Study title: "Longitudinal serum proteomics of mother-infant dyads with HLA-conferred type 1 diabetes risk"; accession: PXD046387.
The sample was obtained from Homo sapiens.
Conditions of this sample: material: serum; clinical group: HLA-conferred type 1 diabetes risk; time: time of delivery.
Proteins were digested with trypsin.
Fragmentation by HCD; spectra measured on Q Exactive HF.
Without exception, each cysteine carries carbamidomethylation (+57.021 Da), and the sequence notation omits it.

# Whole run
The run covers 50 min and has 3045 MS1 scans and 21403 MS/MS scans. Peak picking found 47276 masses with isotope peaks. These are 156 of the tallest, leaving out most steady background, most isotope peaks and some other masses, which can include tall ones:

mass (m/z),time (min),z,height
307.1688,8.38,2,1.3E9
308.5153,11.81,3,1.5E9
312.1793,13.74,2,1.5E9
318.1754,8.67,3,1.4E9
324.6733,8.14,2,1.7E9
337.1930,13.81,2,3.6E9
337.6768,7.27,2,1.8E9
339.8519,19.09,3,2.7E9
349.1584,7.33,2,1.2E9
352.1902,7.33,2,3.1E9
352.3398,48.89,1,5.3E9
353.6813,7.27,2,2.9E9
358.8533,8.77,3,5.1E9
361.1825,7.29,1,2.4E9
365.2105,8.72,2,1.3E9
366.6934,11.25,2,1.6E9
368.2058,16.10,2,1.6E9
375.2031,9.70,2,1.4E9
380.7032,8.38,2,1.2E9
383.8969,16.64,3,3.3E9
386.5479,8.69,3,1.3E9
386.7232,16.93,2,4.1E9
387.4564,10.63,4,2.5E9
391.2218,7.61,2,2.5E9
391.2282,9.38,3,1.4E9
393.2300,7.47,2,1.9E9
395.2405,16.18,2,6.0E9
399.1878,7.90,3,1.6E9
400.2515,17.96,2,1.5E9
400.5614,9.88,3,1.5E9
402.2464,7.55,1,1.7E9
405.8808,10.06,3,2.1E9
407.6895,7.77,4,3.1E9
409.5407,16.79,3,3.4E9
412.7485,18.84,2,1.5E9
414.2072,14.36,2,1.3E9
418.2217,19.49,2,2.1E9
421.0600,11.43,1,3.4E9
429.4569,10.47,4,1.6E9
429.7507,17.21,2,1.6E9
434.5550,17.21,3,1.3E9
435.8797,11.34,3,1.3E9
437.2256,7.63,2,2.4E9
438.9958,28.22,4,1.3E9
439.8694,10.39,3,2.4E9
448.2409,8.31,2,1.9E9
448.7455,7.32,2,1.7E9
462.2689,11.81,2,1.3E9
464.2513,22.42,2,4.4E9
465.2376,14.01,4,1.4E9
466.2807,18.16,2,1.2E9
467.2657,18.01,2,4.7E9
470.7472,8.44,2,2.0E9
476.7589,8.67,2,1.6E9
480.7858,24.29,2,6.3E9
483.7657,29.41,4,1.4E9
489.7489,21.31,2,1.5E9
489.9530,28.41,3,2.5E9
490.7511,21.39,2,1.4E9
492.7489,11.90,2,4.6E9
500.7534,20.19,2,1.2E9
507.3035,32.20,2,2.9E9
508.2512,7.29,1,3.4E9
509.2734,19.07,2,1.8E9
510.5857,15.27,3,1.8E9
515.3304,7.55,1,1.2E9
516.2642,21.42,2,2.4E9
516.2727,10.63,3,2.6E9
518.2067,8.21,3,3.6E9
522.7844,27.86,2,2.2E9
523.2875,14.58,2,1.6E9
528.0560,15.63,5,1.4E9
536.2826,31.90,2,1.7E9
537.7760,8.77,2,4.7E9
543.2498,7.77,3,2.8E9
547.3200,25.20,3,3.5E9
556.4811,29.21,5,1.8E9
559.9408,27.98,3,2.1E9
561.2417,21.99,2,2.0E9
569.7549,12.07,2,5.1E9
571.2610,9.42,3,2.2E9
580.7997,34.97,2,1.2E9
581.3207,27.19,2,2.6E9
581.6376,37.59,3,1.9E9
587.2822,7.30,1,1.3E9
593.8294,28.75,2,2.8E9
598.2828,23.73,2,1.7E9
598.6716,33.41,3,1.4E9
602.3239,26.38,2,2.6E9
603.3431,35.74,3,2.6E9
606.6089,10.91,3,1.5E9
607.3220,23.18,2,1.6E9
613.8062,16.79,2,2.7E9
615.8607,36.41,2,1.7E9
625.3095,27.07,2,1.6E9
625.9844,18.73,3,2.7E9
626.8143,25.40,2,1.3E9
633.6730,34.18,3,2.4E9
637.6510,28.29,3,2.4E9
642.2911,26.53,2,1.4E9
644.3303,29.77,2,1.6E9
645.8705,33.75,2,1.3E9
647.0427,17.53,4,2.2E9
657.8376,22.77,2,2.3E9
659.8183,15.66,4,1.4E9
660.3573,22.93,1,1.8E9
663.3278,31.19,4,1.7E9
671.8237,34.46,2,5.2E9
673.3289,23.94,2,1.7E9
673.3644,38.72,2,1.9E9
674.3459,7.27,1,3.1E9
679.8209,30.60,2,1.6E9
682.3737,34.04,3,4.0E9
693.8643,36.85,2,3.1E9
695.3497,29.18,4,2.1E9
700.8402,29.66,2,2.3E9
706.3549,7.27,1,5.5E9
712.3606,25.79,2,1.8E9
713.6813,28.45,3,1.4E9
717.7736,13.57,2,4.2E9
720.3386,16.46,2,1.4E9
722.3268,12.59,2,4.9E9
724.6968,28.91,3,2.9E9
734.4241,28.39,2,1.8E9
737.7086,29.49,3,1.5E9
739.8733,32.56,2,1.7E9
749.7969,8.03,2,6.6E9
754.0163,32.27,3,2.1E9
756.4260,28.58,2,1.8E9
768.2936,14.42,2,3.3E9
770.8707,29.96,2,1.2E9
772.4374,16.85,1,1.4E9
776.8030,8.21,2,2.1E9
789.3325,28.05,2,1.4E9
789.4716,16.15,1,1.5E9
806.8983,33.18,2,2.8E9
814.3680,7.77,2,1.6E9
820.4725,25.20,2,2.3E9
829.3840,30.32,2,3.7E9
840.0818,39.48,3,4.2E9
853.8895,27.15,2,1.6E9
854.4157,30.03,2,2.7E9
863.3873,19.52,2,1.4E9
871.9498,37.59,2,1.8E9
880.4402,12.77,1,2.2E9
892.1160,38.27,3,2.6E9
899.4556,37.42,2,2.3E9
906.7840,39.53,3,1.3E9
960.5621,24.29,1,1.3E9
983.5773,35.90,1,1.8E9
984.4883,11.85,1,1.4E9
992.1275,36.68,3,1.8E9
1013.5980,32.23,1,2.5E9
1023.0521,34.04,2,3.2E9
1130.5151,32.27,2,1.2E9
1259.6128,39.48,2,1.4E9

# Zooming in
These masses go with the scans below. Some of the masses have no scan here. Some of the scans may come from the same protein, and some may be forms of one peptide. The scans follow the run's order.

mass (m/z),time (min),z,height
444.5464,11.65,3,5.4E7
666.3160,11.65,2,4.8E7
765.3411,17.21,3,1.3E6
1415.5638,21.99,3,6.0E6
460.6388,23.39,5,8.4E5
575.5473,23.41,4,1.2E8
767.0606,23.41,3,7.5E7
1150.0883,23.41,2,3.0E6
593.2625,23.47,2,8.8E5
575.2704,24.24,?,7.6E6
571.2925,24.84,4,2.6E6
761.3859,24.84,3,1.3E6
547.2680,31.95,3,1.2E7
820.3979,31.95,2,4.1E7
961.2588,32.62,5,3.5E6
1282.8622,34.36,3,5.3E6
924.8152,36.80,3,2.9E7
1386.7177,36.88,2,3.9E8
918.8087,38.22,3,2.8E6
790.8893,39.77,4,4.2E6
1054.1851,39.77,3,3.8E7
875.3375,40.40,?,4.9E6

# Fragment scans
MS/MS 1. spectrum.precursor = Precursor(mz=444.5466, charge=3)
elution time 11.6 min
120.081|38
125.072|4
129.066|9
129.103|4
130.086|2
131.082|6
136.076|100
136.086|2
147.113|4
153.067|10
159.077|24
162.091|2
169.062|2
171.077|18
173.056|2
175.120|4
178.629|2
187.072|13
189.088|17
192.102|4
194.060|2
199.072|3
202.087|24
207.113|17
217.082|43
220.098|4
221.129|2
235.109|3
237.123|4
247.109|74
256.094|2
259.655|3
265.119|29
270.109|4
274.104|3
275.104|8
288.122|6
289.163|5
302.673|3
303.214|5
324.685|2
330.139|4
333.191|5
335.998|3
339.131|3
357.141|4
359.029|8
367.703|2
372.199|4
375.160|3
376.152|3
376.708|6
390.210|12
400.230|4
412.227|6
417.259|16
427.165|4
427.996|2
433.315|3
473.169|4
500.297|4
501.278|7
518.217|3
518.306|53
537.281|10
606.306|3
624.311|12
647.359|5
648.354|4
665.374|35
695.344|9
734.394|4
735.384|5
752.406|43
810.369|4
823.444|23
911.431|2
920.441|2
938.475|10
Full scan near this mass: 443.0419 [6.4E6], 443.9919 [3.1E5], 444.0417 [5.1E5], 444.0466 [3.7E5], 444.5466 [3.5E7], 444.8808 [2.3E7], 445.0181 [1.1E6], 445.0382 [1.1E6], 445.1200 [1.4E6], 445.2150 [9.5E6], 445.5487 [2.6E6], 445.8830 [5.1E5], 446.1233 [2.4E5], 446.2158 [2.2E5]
Best match: EYTDASFTNRK
Assignment confidence: high, 99%
Fragment annotation: {"y1": 147.113, "y2": 303.214, "y3": 417.259, "y4": 518.306, "y4(2+)": 259.655, "y5": 665.374, "y5(2+)": 333.191, "y6": 752.406, "y6(2+)": 376.708, "y7": 823.444, "y7(2+)": 412.227, "y8": 938.475, "y1-H2O": 129.103, "y1-NH3": 130.086, "y3-NH3": 400.230, "y4-H2O": 500.297, "y4-NH3": 501.278, "y5-H2O": 647.359, "y5-NH3": 648.354, "y6-H2O": 734.394, "y6-NH3": 735.384, "y6-H2O(2+)": 367.703, "b2-H2O": 275.104, "b3-H2O": 376.152, "a2": 265.119, "int(AS-CO)": 131.082, "int(AS)": 159.077, "int(DA)": 187.072, "int(TD-CO)": 189.088, "int(TD-H2O)": 199.072, "int(SF-CO)": 207.113, "int(TD)": 217.082, "int(SF)": 235.109, "int(DAS-H2O)": 256.094, "int(TDA-H2O)": 270.109, "int(DAS)": 274.104, "int(TDA)": 288.122, "int(TNR)": 372.199, "Imm-F": 120.081, "Imm-Y": 136.076}

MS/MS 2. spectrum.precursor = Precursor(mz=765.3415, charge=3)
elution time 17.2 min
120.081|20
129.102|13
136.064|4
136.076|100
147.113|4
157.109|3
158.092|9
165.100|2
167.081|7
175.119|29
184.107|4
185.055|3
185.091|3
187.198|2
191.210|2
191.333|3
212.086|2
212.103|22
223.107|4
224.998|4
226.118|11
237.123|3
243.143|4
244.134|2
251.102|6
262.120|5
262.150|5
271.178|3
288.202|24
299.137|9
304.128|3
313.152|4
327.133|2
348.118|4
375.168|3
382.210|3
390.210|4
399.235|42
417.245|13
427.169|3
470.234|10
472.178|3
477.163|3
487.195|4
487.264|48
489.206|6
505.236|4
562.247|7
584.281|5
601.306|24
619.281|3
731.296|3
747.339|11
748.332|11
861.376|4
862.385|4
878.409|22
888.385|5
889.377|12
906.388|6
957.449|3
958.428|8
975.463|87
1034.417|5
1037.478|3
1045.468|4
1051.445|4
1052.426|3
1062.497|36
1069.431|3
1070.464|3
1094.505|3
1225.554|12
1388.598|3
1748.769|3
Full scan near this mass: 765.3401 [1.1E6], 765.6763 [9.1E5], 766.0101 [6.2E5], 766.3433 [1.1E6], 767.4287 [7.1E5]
Best match: FNKN(+0.98)NEGTYYSPNYNPQSR
Assignment confidence: medium, 80%
Also possible: FN(+0.98)KNNEGTYYSPNYNPQSR - very low, 10%; FNKNN(+0.98)EGTYYSPNYNPQSR - very low, 5%
Too few site-determining ions to place the modification firmly.
Fragment annotation for the first candidate: {"y1": 175.119, "y2": 262.150, "y4": 487.264, "y4(2+)": 244.134, "y5": 601.306, "y7": 878.409, "y8": 975.463, "y9": 1062.497, "y10": 1225.554, "y11": 1388.598, "b2": 262.120, "b3": 390.210, "b4": 505.236, "b5": 619.281, "b6": 748.332, "b8": 906.388, "y1-H2O": 157.109, "y1-NH3": 158.092, "y4-NH3": 470.234, "y5-NH3": 584.281, "y6-NH3": 747.339, "y7-NH3": 861.376, "y8-H2O": 957.449, "y8-NH3": 958.428, "y9-NH3": 1045.468, "b6-NH3": 731.296, "b8-H2O": 888.385, "b8-NH3": 889.377, "b9-H2O": 1051.445, "b9-NH3": 1052.426, "int(SP-H2O)": 167.081, "int(PN-CO)": 184.107, "int(SP)": 185.091, "int(PN)": 212.103, "int(YS-CO)": 223.107, "int(PQ)": 226.118, "int(NK)": 243.143, "int(YS)": 251.102, "int(YY-CO)": 299.137, "int(PQS)": 313.152, "int(YY)": 327.133, "int(PNY)": 375.168, "int(PNYN)": 489.206, "Imm-F": 120.081, "Imm-Y": 136.076, "y7-NH3+i": 862.385}

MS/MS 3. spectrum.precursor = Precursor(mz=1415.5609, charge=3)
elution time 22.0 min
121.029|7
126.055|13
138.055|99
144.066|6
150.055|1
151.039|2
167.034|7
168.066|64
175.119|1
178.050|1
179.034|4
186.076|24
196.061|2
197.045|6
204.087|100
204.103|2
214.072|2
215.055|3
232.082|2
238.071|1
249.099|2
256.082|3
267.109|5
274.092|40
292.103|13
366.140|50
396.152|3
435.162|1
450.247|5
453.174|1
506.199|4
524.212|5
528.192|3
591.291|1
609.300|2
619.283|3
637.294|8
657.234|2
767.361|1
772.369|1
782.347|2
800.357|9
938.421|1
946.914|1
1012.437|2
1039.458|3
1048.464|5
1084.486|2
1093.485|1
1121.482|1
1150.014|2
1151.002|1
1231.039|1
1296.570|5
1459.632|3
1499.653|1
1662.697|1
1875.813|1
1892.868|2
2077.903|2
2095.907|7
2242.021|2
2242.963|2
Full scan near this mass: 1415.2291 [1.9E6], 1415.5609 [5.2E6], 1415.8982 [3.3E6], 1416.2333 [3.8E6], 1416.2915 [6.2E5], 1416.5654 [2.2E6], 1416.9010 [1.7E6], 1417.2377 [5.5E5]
Best match: EHEGAIYPDN(+2350.83)TTDFQR picked at isotope +1
Assignment confidence: fairly high, 90%
Fragment annotation: {"y1": 175.119, "y3": 450.247, "y6": 767.361, "y9": 1093.485, "b2": 267.109, "b3": 396.152, "b4": 453.174, "b5": 524.212, "b6": 637.294, "b7": 800.357, "b9": 1012.437, "b2-H2O": 249.099, "b4-H2O": 435.162, "b5-H2O": 506.199, "b6-H2O": 619.283, "b7-H2O": 782.347, "a6": 609.300, "ox HexNAc fragment": 138.055, "ox HexNAc fragment": 144.066, "ox HexNAc-2H2O": 168.066, "ox HexNAc-H2O": 186.076, "ox HexNAc": 204.087, "ox NeuAc-H2O": 274.092, "ox NeuAc": 292.103, "ox HexHexNAc": 366.140, "ox Hex2HexNAc": 528.192, "ox HexHexNAcNeuAc": 657.234, "Y0(2+)": 946.914, "Y1(2+)": 1048.464, "Y1+Fuc(2+)": 1121.482, "Y2(2+)": 1150.014, "Y3(2+)": 1231.039, "Y1": 2095.907}

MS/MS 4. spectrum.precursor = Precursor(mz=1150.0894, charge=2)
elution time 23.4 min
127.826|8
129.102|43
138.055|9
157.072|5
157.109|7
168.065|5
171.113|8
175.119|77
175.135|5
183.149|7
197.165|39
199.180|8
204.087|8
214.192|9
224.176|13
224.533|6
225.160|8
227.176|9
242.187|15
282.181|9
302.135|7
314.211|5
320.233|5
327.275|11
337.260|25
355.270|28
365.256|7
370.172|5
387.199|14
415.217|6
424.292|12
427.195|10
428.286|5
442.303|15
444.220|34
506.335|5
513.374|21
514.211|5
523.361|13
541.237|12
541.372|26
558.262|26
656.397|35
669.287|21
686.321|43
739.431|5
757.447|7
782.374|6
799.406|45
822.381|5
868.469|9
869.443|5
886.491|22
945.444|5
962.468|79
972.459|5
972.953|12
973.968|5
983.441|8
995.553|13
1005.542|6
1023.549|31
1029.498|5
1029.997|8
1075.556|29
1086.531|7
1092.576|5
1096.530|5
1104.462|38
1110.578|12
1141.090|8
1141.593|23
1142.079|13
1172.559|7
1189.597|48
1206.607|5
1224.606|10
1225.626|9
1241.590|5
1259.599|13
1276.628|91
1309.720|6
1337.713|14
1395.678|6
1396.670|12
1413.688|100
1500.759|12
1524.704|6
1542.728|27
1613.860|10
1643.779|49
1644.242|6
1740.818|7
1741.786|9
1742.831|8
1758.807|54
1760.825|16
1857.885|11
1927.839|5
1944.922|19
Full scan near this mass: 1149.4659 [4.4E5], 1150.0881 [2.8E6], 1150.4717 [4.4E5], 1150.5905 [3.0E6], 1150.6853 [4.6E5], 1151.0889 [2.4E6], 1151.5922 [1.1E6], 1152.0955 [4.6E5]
Best match: KLISVDTEHSNIYLQNGPDR
Assignment confidence: high, 99%
Fragment annotation: {"y1": 175.119, "y3": 387.199, "y4": 444.220, "y5": 558.262, "y6": 686.321, "y7": 799.406, "y8": 962.468, "y9": 1075.556, "y10": 1189.597, "y11": 1276.628, "y12": 1413.688, "y13": 1542.728, "y14": 1643.779, "y15": 1758.807, "y16": 1857.885, "y17": 1944.922, "y17(2+)": 972.953, "y18(2+)": 1029.498, "b2": 242.187, "b3": 355.270, "b4": 442.303, "b5": 541.372, "b6": 656.397, "b7": 757.447, "b8": 886.491, "b9": 1023.549, "b10": 1110.578, "b12": 1337.713, "b13": 1500.759, "b14": 1613.860, "y1-H2O": 157.109, "y3-NH3": 370.172, "y4-NH3": 427.195, "y5-NH3": 541.237, "y7-NH3": 782.374, "y8-NH3": 945.444, "y10-NH3": 1172.559, "y11-NH3": 1259.599, "y12-H2O": 1395.678, "y12-NH3": 1396.670, "y13-H2O": 1524.704, "y15-NH3": 1741.786, "b2-H2O": 224.176, "b2-NH3": 225.160, "b3-H2O": 337.260, "b4-H2O": 424.292, "b5-H2O": 523.361, "b7-H2O": 739.431, "b8-H2O": 868.469, "b9-H2O": 1005.542, "b10-H2O": 1092.576, "b11-H2O": 1206.607, "a2": 214.192, "a3": 327.275, "a5": 513.374, "a9": 995.553, "a12": 1309.720, "prec-H2O(2+)": 1141.090, "int(LI-CO)": 199.180, "int(LI)": 227.176, "int(SVD)": 302.135, "int(ISVD)": 415.217, "y18(2+)+i": 1029.997}

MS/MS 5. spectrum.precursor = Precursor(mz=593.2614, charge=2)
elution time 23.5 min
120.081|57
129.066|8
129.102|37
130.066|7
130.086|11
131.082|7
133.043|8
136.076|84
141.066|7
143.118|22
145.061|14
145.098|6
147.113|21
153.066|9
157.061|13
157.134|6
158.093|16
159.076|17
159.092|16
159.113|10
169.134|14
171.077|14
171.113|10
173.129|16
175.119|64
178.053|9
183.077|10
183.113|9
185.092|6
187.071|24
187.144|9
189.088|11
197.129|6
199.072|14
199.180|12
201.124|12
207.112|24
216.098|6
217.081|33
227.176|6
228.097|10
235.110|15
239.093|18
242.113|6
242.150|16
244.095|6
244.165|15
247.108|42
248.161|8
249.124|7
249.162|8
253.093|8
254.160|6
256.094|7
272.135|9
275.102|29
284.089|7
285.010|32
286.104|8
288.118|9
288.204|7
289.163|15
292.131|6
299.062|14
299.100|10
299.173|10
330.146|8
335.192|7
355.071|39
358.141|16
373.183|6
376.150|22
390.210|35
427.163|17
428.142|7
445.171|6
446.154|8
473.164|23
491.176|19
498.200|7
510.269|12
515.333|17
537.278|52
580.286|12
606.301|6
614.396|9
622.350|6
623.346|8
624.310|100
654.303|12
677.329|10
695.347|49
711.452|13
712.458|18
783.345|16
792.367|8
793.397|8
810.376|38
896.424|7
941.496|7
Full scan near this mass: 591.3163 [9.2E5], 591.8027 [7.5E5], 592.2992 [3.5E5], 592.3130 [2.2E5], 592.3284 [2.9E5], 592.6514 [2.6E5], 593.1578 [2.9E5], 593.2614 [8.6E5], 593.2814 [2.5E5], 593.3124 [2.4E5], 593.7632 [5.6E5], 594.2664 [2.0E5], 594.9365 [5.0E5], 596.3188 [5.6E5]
Best match: (-18.01)-EYTDASFTNR
Assignment confidence: medium, 75%
Fragment annotation: {"y1": 175.119, "y2": 289.163, "y3": 390.210, "y4": 537.278, "y5": 624.310, "y6": 695.347, "y7": 810.376, "b2": 275.102, "b3": 376.150, "b4": 491.176, "y1-NH3": 158.093, "y2-NH3": 272.135, "y3-NH3": 373.183, "y5-H2O": 606.301, "y6-H2O": 677.329, "y7-H2O": 792.367, "b3-H2O": 358.141, "b4-H2O": 473.164, "a2": 247.108, "int(AS-CO)": 131.082, "int(AS-H2O)": 141.066, "int(AS)": 159.076, "int(DA)": 187.071, "int(TD-CO)": 189.088, "int(TD-H2O)": 199.072, "int(SF-CO)": 207.112, "int(TN)": 216.098, "int(TD)": 217.081, "int(SF)": 235.110, "int(FT)": 249.124, "int(TDA)": 288.118, "Imm-F": 120.081, "Imm-Y": 136.076}

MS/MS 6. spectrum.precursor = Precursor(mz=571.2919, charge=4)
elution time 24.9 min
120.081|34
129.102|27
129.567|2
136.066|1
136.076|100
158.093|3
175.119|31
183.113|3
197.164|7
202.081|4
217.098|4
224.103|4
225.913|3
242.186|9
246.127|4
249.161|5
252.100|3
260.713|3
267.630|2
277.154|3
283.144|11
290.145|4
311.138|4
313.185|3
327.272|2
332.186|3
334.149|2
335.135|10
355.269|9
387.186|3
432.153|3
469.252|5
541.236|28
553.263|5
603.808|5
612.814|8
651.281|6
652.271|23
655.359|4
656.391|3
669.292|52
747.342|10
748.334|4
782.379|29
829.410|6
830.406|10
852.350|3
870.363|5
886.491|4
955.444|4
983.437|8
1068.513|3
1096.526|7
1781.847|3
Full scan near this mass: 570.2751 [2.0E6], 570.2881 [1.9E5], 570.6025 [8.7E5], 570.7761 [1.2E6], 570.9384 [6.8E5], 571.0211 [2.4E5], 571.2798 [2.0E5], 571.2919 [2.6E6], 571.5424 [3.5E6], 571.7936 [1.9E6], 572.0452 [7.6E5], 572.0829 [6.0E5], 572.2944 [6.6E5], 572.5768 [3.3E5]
Compared with scan 4, this peptide measures about 17.03 Da lighter. The peaks in common include scan 4's b2, b3, b6, b8 and y1. Shifted by that mass: that scan's y5 to 541.236, y6 to 669.292, y7 to 782.379.
Best match: KLISVDTEHSNIYLQN(-17.03)GPDR
Assignment confidence: medium, 70%
Fragment annotation: {"y1": 175.119, "y2": 290.145, "y5": 541.236, "y6": 669.292, "y7": 782.379, "b2": 242.186, "b3": 355.269, "b6": 656.391, "b8": 886.491, "b11(2+)": 612.814, "y1-NH3": 158.093, "y6-H2O": 651.281, "y6-NH3": 652.271, "y17-H2O(2+)": 955.444, "y19-H2O(2+)": 1068.513, "b11-H2O(2+)": 603.808, "a3": 327.272, "int(SN)": 202.081, "int(IY-CO)": 249.161, "int(N(-17.03)GP)": 252.100, "int(IY)": 277.154, "Imm-Y": 136.076}

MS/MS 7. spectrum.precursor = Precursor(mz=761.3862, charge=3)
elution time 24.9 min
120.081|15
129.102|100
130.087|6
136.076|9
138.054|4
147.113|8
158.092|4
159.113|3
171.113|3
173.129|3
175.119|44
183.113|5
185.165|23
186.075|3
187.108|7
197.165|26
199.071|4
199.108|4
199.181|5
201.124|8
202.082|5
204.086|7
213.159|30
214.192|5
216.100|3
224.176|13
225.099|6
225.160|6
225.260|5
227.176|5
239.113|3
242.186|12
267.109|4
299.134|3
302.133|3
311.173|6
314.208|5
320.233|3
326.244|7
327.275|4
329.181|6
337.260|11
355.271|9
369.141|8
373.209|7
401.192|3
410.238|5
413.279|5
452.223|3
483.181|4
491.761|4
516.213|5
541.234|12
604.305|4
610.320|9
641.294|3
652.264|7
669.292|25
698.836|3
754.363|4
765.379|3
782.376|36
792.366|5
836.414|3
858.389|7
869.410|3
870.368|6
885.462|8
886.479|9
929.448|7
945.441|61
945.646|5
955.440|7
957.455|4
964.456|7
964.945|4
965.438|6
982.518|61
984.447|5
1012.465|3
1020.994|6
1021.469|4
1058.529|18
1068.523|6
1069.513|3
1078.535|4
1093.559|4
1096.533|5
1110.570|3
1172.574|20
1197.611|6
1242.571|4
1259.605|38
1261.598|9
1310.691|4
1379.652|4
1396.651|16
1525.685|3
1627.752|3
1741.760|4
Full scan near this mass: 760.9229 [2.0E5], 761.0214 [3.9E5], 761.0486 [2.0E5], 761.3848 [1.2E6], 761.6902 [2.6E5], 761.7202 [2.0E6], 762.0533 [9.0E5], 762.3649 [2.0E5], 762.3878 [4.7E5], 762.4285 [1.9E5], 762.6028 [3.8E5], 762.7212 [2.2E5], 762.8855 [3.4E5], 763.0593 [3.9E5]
Relative to scan 4, the neutral mass is about 17.03 Da lighter. Shared peaks include scan 4's b2, b3, b8, b10 and y1. Moved by the same mass: scan 4's y5 to 541.234, y6 to 669.292, y7 to 782.376, y8 to 945.441, y9 to 1058.529.
Best match: KLISVDTEHSNIYLQN(-17.03)GPDR
Assignment confidence: medium, 65%
Also possible: KLISVDTEHSNIYLQ(-17.03)NGPDR - very low, 5%
Too few site-determining ions to place the modification firmly.
Fragment annotation for the first candidate: {"y1": 175.119, "y5": 541.234, "y6": 669.292, "y7": 782.376, "y8": 945.441, "y9": 1058.529, "y10": 1172.574, "y11": 1259.605, "y12": 1396.651, "y12(2+)": 698.836, "y13": 1525.685, "y15": 1741.760, "y17(2+)": 964.456, "y18(2+)": 1020.994, "b2": 242.186, "b3": 355.271, "b8": 886.479, "b10": 1110.570, "y1-NH3": 158.092, "y6-NH3": 652.264, "y11-NH3": 1242.571, "y12-NH3": 1379.652, "y13-H2O(2+)": 754.363, "y17-H2O(2+)": 955.440, "y18-NH3(2+)": 1012.465, "y19-H2O(2+)": 1068.523, "b2-H2O": 224.176, "b2-NH3": 225.160, "b3-H2O": 337.260, "b10-NH3": 1093.559, "b11-NH3(2+)": 604.305, "a2": 214.192, "a3": 327.275, "int(SV-CO)": 159.113, "int(IS-CO)": 173.129, "int(IS-H2O)": 183.113, "int(SV)": 187.108, "int(LI-CO)": 199.181, "int(IS)": 201.124, "int(SN)": 202.082, "int(HS)": 225.099, "int(LI)": 227.176, "int(EH-CO)": 239.113, "int(EH)": 267.109, "int(SVD)": 302.133, "int(LIS)": 314.208, "int(HSNI)": 452.223, "int(DTEH)": 483.181, "Imm-Y": 136.076}

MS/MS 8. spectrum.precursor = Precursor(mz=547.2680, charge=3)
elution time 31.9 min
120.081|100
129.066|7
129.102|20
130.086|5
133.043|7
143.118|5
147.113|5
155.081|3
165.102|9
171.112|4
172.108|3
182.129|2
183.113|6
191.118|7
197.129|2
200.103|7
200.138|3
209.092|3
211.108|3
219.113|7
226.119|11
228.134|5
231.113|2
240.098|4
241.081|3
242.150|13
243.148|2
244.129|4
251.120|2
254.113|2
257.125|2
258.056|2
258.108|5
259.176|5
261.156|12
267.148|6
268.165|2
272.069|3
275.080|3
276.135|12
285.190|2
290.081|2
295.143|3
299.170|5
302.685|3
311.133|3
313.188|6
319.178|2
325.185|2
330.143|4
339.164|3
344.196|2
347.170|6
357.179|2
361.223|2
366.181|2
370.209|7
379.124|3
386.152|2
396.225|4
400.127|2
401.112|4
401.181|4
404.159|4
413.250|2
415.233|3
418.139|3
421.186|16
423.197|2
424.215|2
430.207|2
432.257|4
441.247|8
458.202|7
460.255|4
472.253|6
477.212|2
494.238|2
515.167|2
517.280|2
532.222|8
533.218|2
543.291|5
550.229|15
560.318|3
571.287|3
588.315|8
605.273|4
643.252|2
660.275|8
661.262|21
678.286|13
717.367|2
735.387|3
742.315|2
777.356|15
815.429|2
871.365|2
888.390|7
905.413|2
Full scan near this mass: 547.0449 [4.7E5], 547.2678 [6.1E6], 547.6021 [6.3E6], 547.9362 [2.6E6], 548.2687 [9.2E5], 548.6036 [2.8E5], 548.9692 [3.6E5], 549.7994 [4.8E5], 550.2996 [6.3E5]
Best match: AGLQAFFQVQECNK
Assignment confidence: high, 99%
Fragment annotation: {"y1": 147.113, "y2": 261.156, "y3": 421.186, "y4": 550.229, "y5": 678.286, "y6": 777.356, "y7": 905.413, "b2": 129.066, "b3": 242.150, "b4": 370.209, "b5": 441.247, "b6": 588.315, "b7": 735.387, "y1-H2O": 129.102, "y1-NH3": 130.086, "y2-NH3": 244.129, "y3-NH3": 404.159, "y4-H2O": 532.222, "y5-H2O": 660.275, "y5-NH3": 661.262, "y7-NH3": 888.390, "b5-NH3": 424.215, "b6-NH3": 571.287, "b7-H2O": 717.367, "a5": 413.250, "a6": 560.318, "int(GL-CO)": 143.118, "int(GL)": 171.112, "int(QA-CO)": 172.108, "int(AF-CO)": 191.118, "int(QA)": 200.103, "int(QV-CO)": 200.138, "int(AF)": 219.113, "int(QV)": 228.134, "int(QE-H2O)": 240.098, "int(QE)": 258.108, "int(FF-CO)": 267.148, "int(EC-H2O)": 272.069, "int(CN)": 275.080, "int(FQ)": 276.135, "int(EC)": 290.081, "int(FF)": 295.143, "int(GLQ)": 299.170, "int(LQA)": 313.188, "int(VQE-H2O)": 339.164, "int(QAF)": 347.170, "int(VQE)": 357.179, "int(AFF)": 366.181, "int(QEC-H2O)": 400.127, "int(QEC)": 418.139, "int(LQAF)": 460.255, "int(QAFF)": 494.238, "Imm-F": 120.081, "Imm-C(cam)": 133.043}

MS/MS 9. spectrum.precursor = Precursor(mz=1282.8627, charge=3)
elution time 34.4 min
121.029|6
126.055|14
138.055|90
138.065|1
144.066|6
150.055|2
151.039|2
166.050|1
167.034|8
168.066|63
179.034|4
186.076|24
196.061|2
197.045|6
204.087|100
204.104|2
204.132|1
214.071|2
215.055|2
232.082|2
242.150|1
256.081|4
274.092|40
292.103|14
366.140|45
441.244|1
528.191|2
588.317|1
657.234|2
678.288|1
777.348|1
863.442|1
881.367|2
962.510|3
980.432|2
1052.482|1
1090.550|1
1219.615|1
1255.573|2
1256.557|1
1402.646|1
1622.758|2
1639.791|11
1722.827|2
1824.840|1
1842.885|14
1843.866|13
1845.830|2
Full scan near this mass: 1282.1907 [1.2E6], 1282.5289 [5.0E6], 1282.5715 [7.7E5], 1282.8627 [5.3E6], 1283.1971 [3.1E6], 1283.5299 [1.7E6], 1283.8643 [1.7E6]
Best match: AGLQAFFQVQECN(+2204.77)K picked at isotope +2
Assignment confidence: fairly high, 90%
Fragment annotation: {"y5": 678.288, "y6": 777.348, "y8": 1052.482, "b3": 242.150, "b5": 441.244, "b6": 588.317, "b8": 863.442, "b9": 962.510, "b11": 1219.615, "ox HexNAc fragment": 138.055, "ox HexNAc fragment": 144.066, "ox HexNAc-2H2O": 168.066, "ox HexNAc-H2O": 186.076, "ox HexNAc": 204.087, "ox NeuAc-H2O": 274.092, "ox NeuAc": 292.103, "ox HexHexNAc": 366.140, "ox Hex2HexNAc": 528.191, "ox HexHexNAcNeuAc": 657.234, "Y0": 1639.791, "Y1": 1842.885}

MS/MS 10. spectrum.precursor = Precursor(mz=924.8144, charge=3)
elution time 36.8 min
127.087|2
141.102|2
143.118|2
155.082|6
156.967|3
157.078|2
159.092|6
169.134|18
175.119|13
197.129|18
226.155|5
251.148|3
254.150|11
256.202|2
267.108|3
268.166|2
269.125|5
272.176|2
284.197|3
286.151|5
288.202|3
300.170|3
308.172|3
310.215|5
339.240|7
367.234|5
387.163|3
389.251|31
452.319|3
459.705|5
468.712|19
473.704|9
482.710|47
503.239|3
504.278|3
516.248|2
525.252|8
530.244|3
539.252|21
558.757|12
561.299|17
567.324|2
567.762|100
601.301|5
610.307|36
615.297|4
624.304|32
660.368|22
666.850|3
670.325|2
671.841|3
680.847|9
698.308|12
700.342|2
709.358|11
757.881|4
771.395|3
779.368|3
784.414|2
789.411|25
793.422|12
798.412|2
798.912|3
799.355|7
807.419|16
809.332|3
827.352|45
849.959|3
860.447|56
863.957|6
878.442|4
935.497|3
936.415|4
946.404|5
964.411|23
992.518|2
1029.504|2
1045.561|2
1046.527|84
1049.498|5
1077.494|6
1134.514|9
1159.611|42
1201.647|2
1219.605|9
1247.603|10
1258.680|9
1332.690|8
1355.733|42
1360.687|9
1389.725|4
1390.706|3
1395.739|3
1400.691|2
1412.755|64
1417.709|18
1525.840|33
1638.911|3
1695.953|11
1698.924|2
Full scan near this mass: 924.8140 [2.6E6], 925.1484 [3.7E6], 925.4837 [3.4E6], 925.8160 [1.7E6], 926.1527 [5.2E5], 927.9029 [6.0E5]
Best match: ERGPEEEHLGILGPVIWAEVGDTIR
Assignment confidence: high, 99%
Fragment annotation: {"y1": 175.119, "y2": 288.202, "y3": 389.251, "y4": 504.278, "y5": 561.299, "y6": 660.368, "y7": 789.411, "y8": 860.447, "y9": 1046.527, "y10": 1159.611, "y11": 1258.680, "y12": 1355.733, "y13": 1412.755, "y14": 1525.840, "y15": 1638.911, "y16": 1695.953, "b2": 286.151, "b6": 698.308, "b7": 827.352, "b8": 964.411, "b8(2+)": 482.710, "b9": 1077.494, "b9(2+)": 539.252, "b10": 1134.514, "b10(2+)": 567.762, "b11": 1247.603, "b11(2+)": 624.304, "b12": 1360.687, "b12(2+)": 680.847, "b13": 1417.709, "b13(2+)": 709.358, "b14(2+)": 757.881, "b15(2+)": 807.419, "b16(2+)": 863.957, "b18(2+)": 992.518, "y7-H2O": 771.395, "y9-NH3": 1029.504, "y13-NH3": 1395.739, "b2-NH3": 269.125, "b8-H2O": 946.404, "b8-H2O(2+)": 473.704, "b9-H2O(2+)": 530.244, "b10-H2O(2+)": 558.757, "b11-H2O(2+)": 615.297, "b12-H2O(2+)": 671.841, "b13-NH3": 1400.691, "b15-H2O(2+)": 798.412, "b15-NH3(2+)": 798.912, "a7": 799.355, "a8": 936.415, "a9": 1049.498, "a11": 1219.605, "a12": 1332.690, "int(GP-CO)": 127.087, "int(GP)": 155.082, "int(PV-CO)": 169.134, "int(PV)": 197.129, "int(HL)": 251.148, "int(GPV)": 254.150, "int(EH)": 267.108, "int(LGP)": 268.166, "int(IW-CO)": 272.176, "int(LGI)": 284.197, "int(IW)": 300.170, "int(HLG)": 308.172, "int(PVI)": 310.215, "int(LGPV)": 367.234, "Imm-W": 159.092}

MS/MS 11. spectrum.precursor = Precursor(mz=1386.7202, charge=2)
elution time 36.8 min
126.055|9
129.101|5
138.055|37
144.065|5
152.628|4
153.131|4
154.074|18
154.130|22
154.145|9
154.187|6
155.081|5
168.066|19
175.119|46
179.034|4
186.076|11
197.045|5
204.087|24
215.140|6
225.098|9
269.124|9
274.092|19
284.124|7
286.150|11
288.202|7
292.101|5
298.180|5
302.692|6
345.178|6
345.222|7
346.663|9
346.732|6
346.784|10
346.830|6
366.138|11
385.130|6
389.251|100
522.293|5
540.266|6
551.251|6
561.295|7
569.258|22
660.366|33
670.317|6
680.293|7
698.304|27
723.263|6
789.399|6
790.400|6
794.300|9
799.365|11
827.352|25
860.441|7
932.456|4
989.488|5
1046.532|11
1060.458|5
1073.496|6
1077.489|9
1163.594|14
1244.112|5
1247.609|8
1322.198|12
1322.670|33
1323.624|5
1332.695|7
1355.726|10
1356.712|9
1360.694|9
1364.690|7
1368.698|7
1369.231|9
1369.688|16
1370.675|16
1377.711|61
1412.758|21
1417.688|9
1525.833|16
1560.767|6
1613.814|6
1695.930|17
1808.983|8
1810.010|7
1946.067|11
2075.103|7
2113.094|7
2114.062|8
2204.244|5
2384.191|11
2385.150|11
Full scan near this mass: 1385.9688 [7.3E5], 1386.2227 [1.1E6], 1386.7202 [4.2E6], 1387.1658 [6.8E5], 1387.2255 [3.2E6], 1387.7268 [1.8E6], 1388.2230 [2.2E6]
Same neutral mass as scan 10, at another charge and at about the same time. The peaks in common include scan 10's y6, y7, y8, y9, y12, y13, y14 and y16.
Best match: ERGPEEEHLGILGPVIWAEVGDTIR
Assignment confidence: high, 99%
Fragment annotation: {"y1": 175.119, "y2": 288.202, "y3": 389.251, "y5": 561.295, "y6": 660.366, "y7": 789.399, "y8": 860.441, "y9": 1046.532, "y12": 1355.726, "y13": 1412.758, "y14": 1525.833, "y16": 1695.930, "y18": 1946.067, "y19": 2075.103, "y24(2+)": 1322.198, "b2": 286.150, "b5": 569.258, "b6": 698.304, "b7": 827.352, "b9": 1077.489, "b11": 1247.609, "b12": 1360.694, "b13": 1417.688, "b15": 1613.814, "b19": 2113.094, "b22": 2384.191, "b2-NH3": 269.124, "b5-H2O": 551.251, "b6-H2O": 680.293, "b9-NH3": 1060.458, "a6": 670.317, "prec-H2O(2+)": 1377.711, "int(GP)": 155.081, "int(TI)": 215.140, "int(GPE)": 284.124, "y7+i": 790.400}

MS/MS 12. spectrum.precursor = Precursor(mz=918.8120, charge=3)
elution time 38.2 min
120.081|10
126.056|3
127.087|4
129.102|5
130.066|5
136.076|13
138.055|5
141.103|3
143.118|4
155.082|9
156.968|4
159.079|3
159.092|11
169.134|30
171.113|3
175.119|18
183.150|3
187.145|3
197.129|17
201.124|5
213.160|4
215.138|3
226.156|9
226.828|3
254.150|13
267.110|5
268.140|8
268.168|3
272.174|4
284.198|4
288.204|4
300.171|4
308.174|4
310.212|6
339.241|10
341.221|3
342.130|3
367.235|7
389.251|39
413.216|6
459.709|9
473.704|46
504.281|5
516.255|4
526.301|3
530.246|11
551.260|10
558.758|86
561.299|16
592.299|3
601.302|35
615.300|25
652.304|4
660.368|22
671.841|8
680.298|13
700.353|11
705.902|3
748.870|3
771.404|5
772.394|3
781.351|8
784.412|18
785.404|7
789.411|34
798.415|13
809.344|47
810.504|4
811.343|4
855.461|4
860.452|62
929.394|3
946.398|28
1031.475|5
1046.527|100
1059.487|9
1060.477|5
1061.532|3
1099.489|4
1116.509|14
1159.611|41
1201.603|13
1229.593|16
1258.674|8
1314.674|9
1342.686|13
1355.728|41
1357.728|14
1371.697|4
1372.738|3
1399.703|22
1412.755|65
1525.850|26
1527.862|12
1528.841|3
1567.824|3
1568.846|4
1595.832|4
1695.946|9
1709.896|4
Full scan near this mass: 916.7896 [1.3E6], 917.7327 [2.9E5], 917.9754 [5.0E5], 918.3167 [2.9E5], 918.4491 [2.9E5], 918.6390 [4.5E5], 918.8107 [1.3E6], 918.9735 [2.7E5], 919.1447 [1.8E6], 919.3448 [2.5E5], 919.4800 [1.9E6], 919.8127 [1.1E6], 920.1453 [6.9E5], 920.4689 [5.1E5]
Best match: (-18.01)-ERGPEEEHLGILGPVIWAEVGDTIR
Assignment confidence: very low, 30%
Fragment annotation: {"y1": 175.119, "y2": 288.204, "y3": 389.251, "y4": 504.281, "y5": 561.299, "y6": 660.368, "y7": 789.411, "y8": 860.452, "y9": 1046.527, "y10": 1159.611, "y11": 1258.674, "y12": 1355.728, "y13": 1412.755, "y14": 1525.850, "y16": 1695.946, "b2": 268.140, "b5": 551.260, "b6": 680.298, "b7": 809.344, "b8": 946.398, "b8(2+)": 473.704, "b9": 1059.487, "b9(2+)": 530.246, "b10": 1116.509, "b10(2+)": 558.758, "b11": 1229.593, "b11(2+)": 615.300, "b12": 1342.686, "b12(2+)": 671.841, "b13": 1399.703, "b13(2+)": 700.353, "b15": 1595.832, "b15(2+)": 798.415, "y7-H2O": 771.404, "b10-NH3": 1099.489, "a6": 652.304, "a7": 781.351, "a11": 1201.603, "a12": 1314.674, "a13": 1371.697, "a15": 1567.824, "int(GP-CO)": 127.087, "int(LG-CO)": 143.118, "int(GP)": 155.082, "int(PV-CO)": 169.134, "int(LG)": 171.113, "int(TI-CO)": 187.145, "int(PV)": 197.129, "int(VI)": 213.160, "int(TI)": 215.138, "int(GPV)": 254.150, "int(EH)": 267.110, "int(LGP)": 268.168, "int(IW-CO)": 272.174, "int(LGI)": 284.198, "int(IW)": 300.171, "int(HLG)": 308.174, "int(PVI)": 310.212, "int(GILG)": 341.221, "int(LGPV)": 367.235, "Imm-W": 159.092}

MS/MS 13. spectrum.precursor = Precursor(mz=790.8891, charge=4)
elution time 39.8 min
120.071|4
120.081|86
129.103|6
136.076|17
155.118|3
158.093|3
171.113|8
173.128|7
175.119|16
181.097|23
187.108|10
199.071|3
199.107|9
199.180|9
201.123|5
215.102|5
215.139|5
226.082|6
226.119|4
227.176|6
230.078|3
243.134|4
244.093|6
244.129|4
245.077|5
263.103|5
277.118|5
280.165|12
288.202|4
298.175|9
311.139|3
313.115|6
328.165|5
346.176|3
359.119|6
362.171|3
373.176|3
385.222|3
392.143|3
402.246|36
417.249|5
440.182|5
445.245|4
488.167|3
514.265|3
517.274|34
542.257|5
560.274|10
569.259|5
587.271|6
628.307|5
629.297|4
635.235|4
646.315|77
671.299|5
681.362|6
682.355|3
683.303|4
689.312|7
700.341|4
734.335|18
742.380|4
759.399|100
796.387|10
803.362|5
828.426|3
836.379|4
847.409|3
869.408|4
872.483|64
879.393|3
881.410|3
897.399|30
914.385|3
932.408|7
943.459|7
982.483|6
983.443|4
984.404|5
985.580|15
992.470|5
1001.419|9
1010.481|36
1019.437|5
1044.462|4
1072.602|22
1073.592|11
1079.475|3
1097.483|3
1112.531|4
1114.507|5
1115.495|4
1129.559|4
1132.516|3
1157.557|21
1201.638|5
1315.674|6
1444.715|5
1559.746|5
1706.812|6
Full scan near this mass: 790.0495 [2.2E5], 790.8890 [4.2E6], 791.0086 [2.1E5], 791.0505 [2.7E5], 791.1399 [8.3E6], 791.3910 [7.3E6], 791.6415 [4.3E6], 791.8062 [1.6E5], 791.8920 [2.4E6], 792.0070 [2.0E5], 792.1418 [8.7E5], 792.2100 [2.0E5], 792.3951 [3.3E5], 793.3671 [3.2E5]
Best match: DVDKEFYLFPTVFDENESLLLEDNIR
Assignment confidence: high, 99%
Fragment annotation: {"y1": 175.119, "y2": 288.202, "y3": 402.246, "y4": 517.274, "y5": 646.315, "y6": 759.399, "y7": 872.483, "y8": 985.580, "y9": 1072.602, "y10": 1201.638, "y11": 1315.674, "y12": 1444.715, "y13": 1559.746, "y14": 1706.812, "b2": 215.102, "b5": 587.271, "b6": 734.335, "b7": 897.399, "b8": 1010.481, "b9": 1157.557, "y1-NH3": 158.093, "y3-NH3": 385.222, "y5-H2O": 628.307, "y5-NH3": 629.297, "y6-NH3": 742.380, "b5-H2O": 569.259, "b7-H2O": 879.393, "b8-H2O": 992.470, "b18-H2O(2+)": 1079.475, "a2": 187.108, "a7": 869.408, "a8": 982.483, "a9": 1129.559, "int(PT-CO)": 171.113, "int(TV-CO)": 173.128, "int(PT-H2O)": 181.097, "int(PT)": 199.107, "int(LL-CO)": 199.180, "int(TV)": 201.123, "int(LE-CO)": 215.139, "int(EN-H2O)": 226.082, "int(LL)": 227.176, "int(DN)": 230.078, "int(LE)": 243.134, "int(EN)": 244.093, "int(DK)": 244.129, "int(DE)": 245.077, "int(FD)": 263.103, "int(EF)": 277.118, "int(PTV-H2O)": 280.165, "int(PTV)": 298.175, "int(FY)": 311.139, "int(FPT-H2O)": 328.165, "int(FPT)": 346.176, "int(DEN)": 359.119, "int(VFD)": 362.171, "int(FDE)": 392.143, "int(EFY)": 440.182, "int(FPTV)": 445.245, "int(PTVFD)": 560.274, "int(PTVFDE)": 689.312, "Imm-F": 120.081, "Imm-Y": 136.076}

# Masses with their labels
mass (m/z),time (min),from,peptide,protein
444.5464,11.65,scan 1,EYTDASFTNRK,CP
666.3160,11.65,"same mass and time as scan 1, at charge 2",EYTDASFTNRK,CP
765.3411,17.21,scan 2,FNKN(+0.98)NEGTYYSPNYNPQSR (site uncertain),CP
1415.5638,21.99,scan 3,EHEGAIYPDN(+2350.83)TTDFQR picked at isotope +1,CP
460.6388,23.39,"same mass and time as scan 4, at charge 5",KLISVDTEHSNIYLQNGPDR,CP
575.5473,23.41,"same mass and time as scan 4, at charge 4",KLISVDTEHSNIYLQNGPDR,CP
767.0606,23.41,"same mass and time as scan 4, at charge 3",KLISVDTEHSNIYLQNGPDR,CP
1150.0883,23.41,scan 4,KLISVDTEHSNIYLQNGPDR,CP
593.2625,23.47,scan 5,(-18.01)-EYTDASFTNR (uncertain),"CP, if the peptide is right"
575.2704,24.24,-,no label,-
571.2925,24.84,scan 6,KLISVDTEHSNIYLQN(-17.03)GPDR (uncertain),"CP, if the peptide is right"
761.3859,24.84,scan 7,KLISVDTEHSNIYLQN(-17.03)GPDR (uncertain),"CP, if the peptide is right"
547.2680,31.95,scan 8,AGLQAFFQVQECNK,CP
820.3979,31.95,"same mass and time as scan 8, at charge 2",AGLQAFFQVQECNK,CP
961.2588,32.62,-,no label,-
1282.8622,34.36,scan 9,AGLQAFFQVQECN(+2204.77)K picked at isotope +2,CP
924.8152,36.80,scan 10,ERGPEEEHLGILGPVIWAEVGDTIR,CP
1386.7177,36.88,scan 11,ERGPEEEHLGILGPVIWAEVGDTIR,CP
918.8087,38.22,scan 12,(-18.01)-ERGPEEEHLGILGPVIWAEVGDTIR (only a guess),"CP, if the peptide is right"
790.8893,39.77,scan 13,DVDKEFYLFPTVFDENESLLLEDNIR,CP
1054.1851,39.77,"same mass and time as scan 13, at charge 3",DVDKEFYLFPTVFDENESLLLEDNIR,CP
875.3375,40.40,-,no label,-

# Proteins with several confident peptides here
- Scans 1, 2, 3, 4, 8, 9, 10, 11 and 13: 7 peptides of Ceruloplasmin (CP, P00450). These scans cover residues 43-62, 129-144, 346-359, 427-462, 482-500 and 573-598 of its 1065 residues. Scans 5, 6, 7 and 12 may belong here too.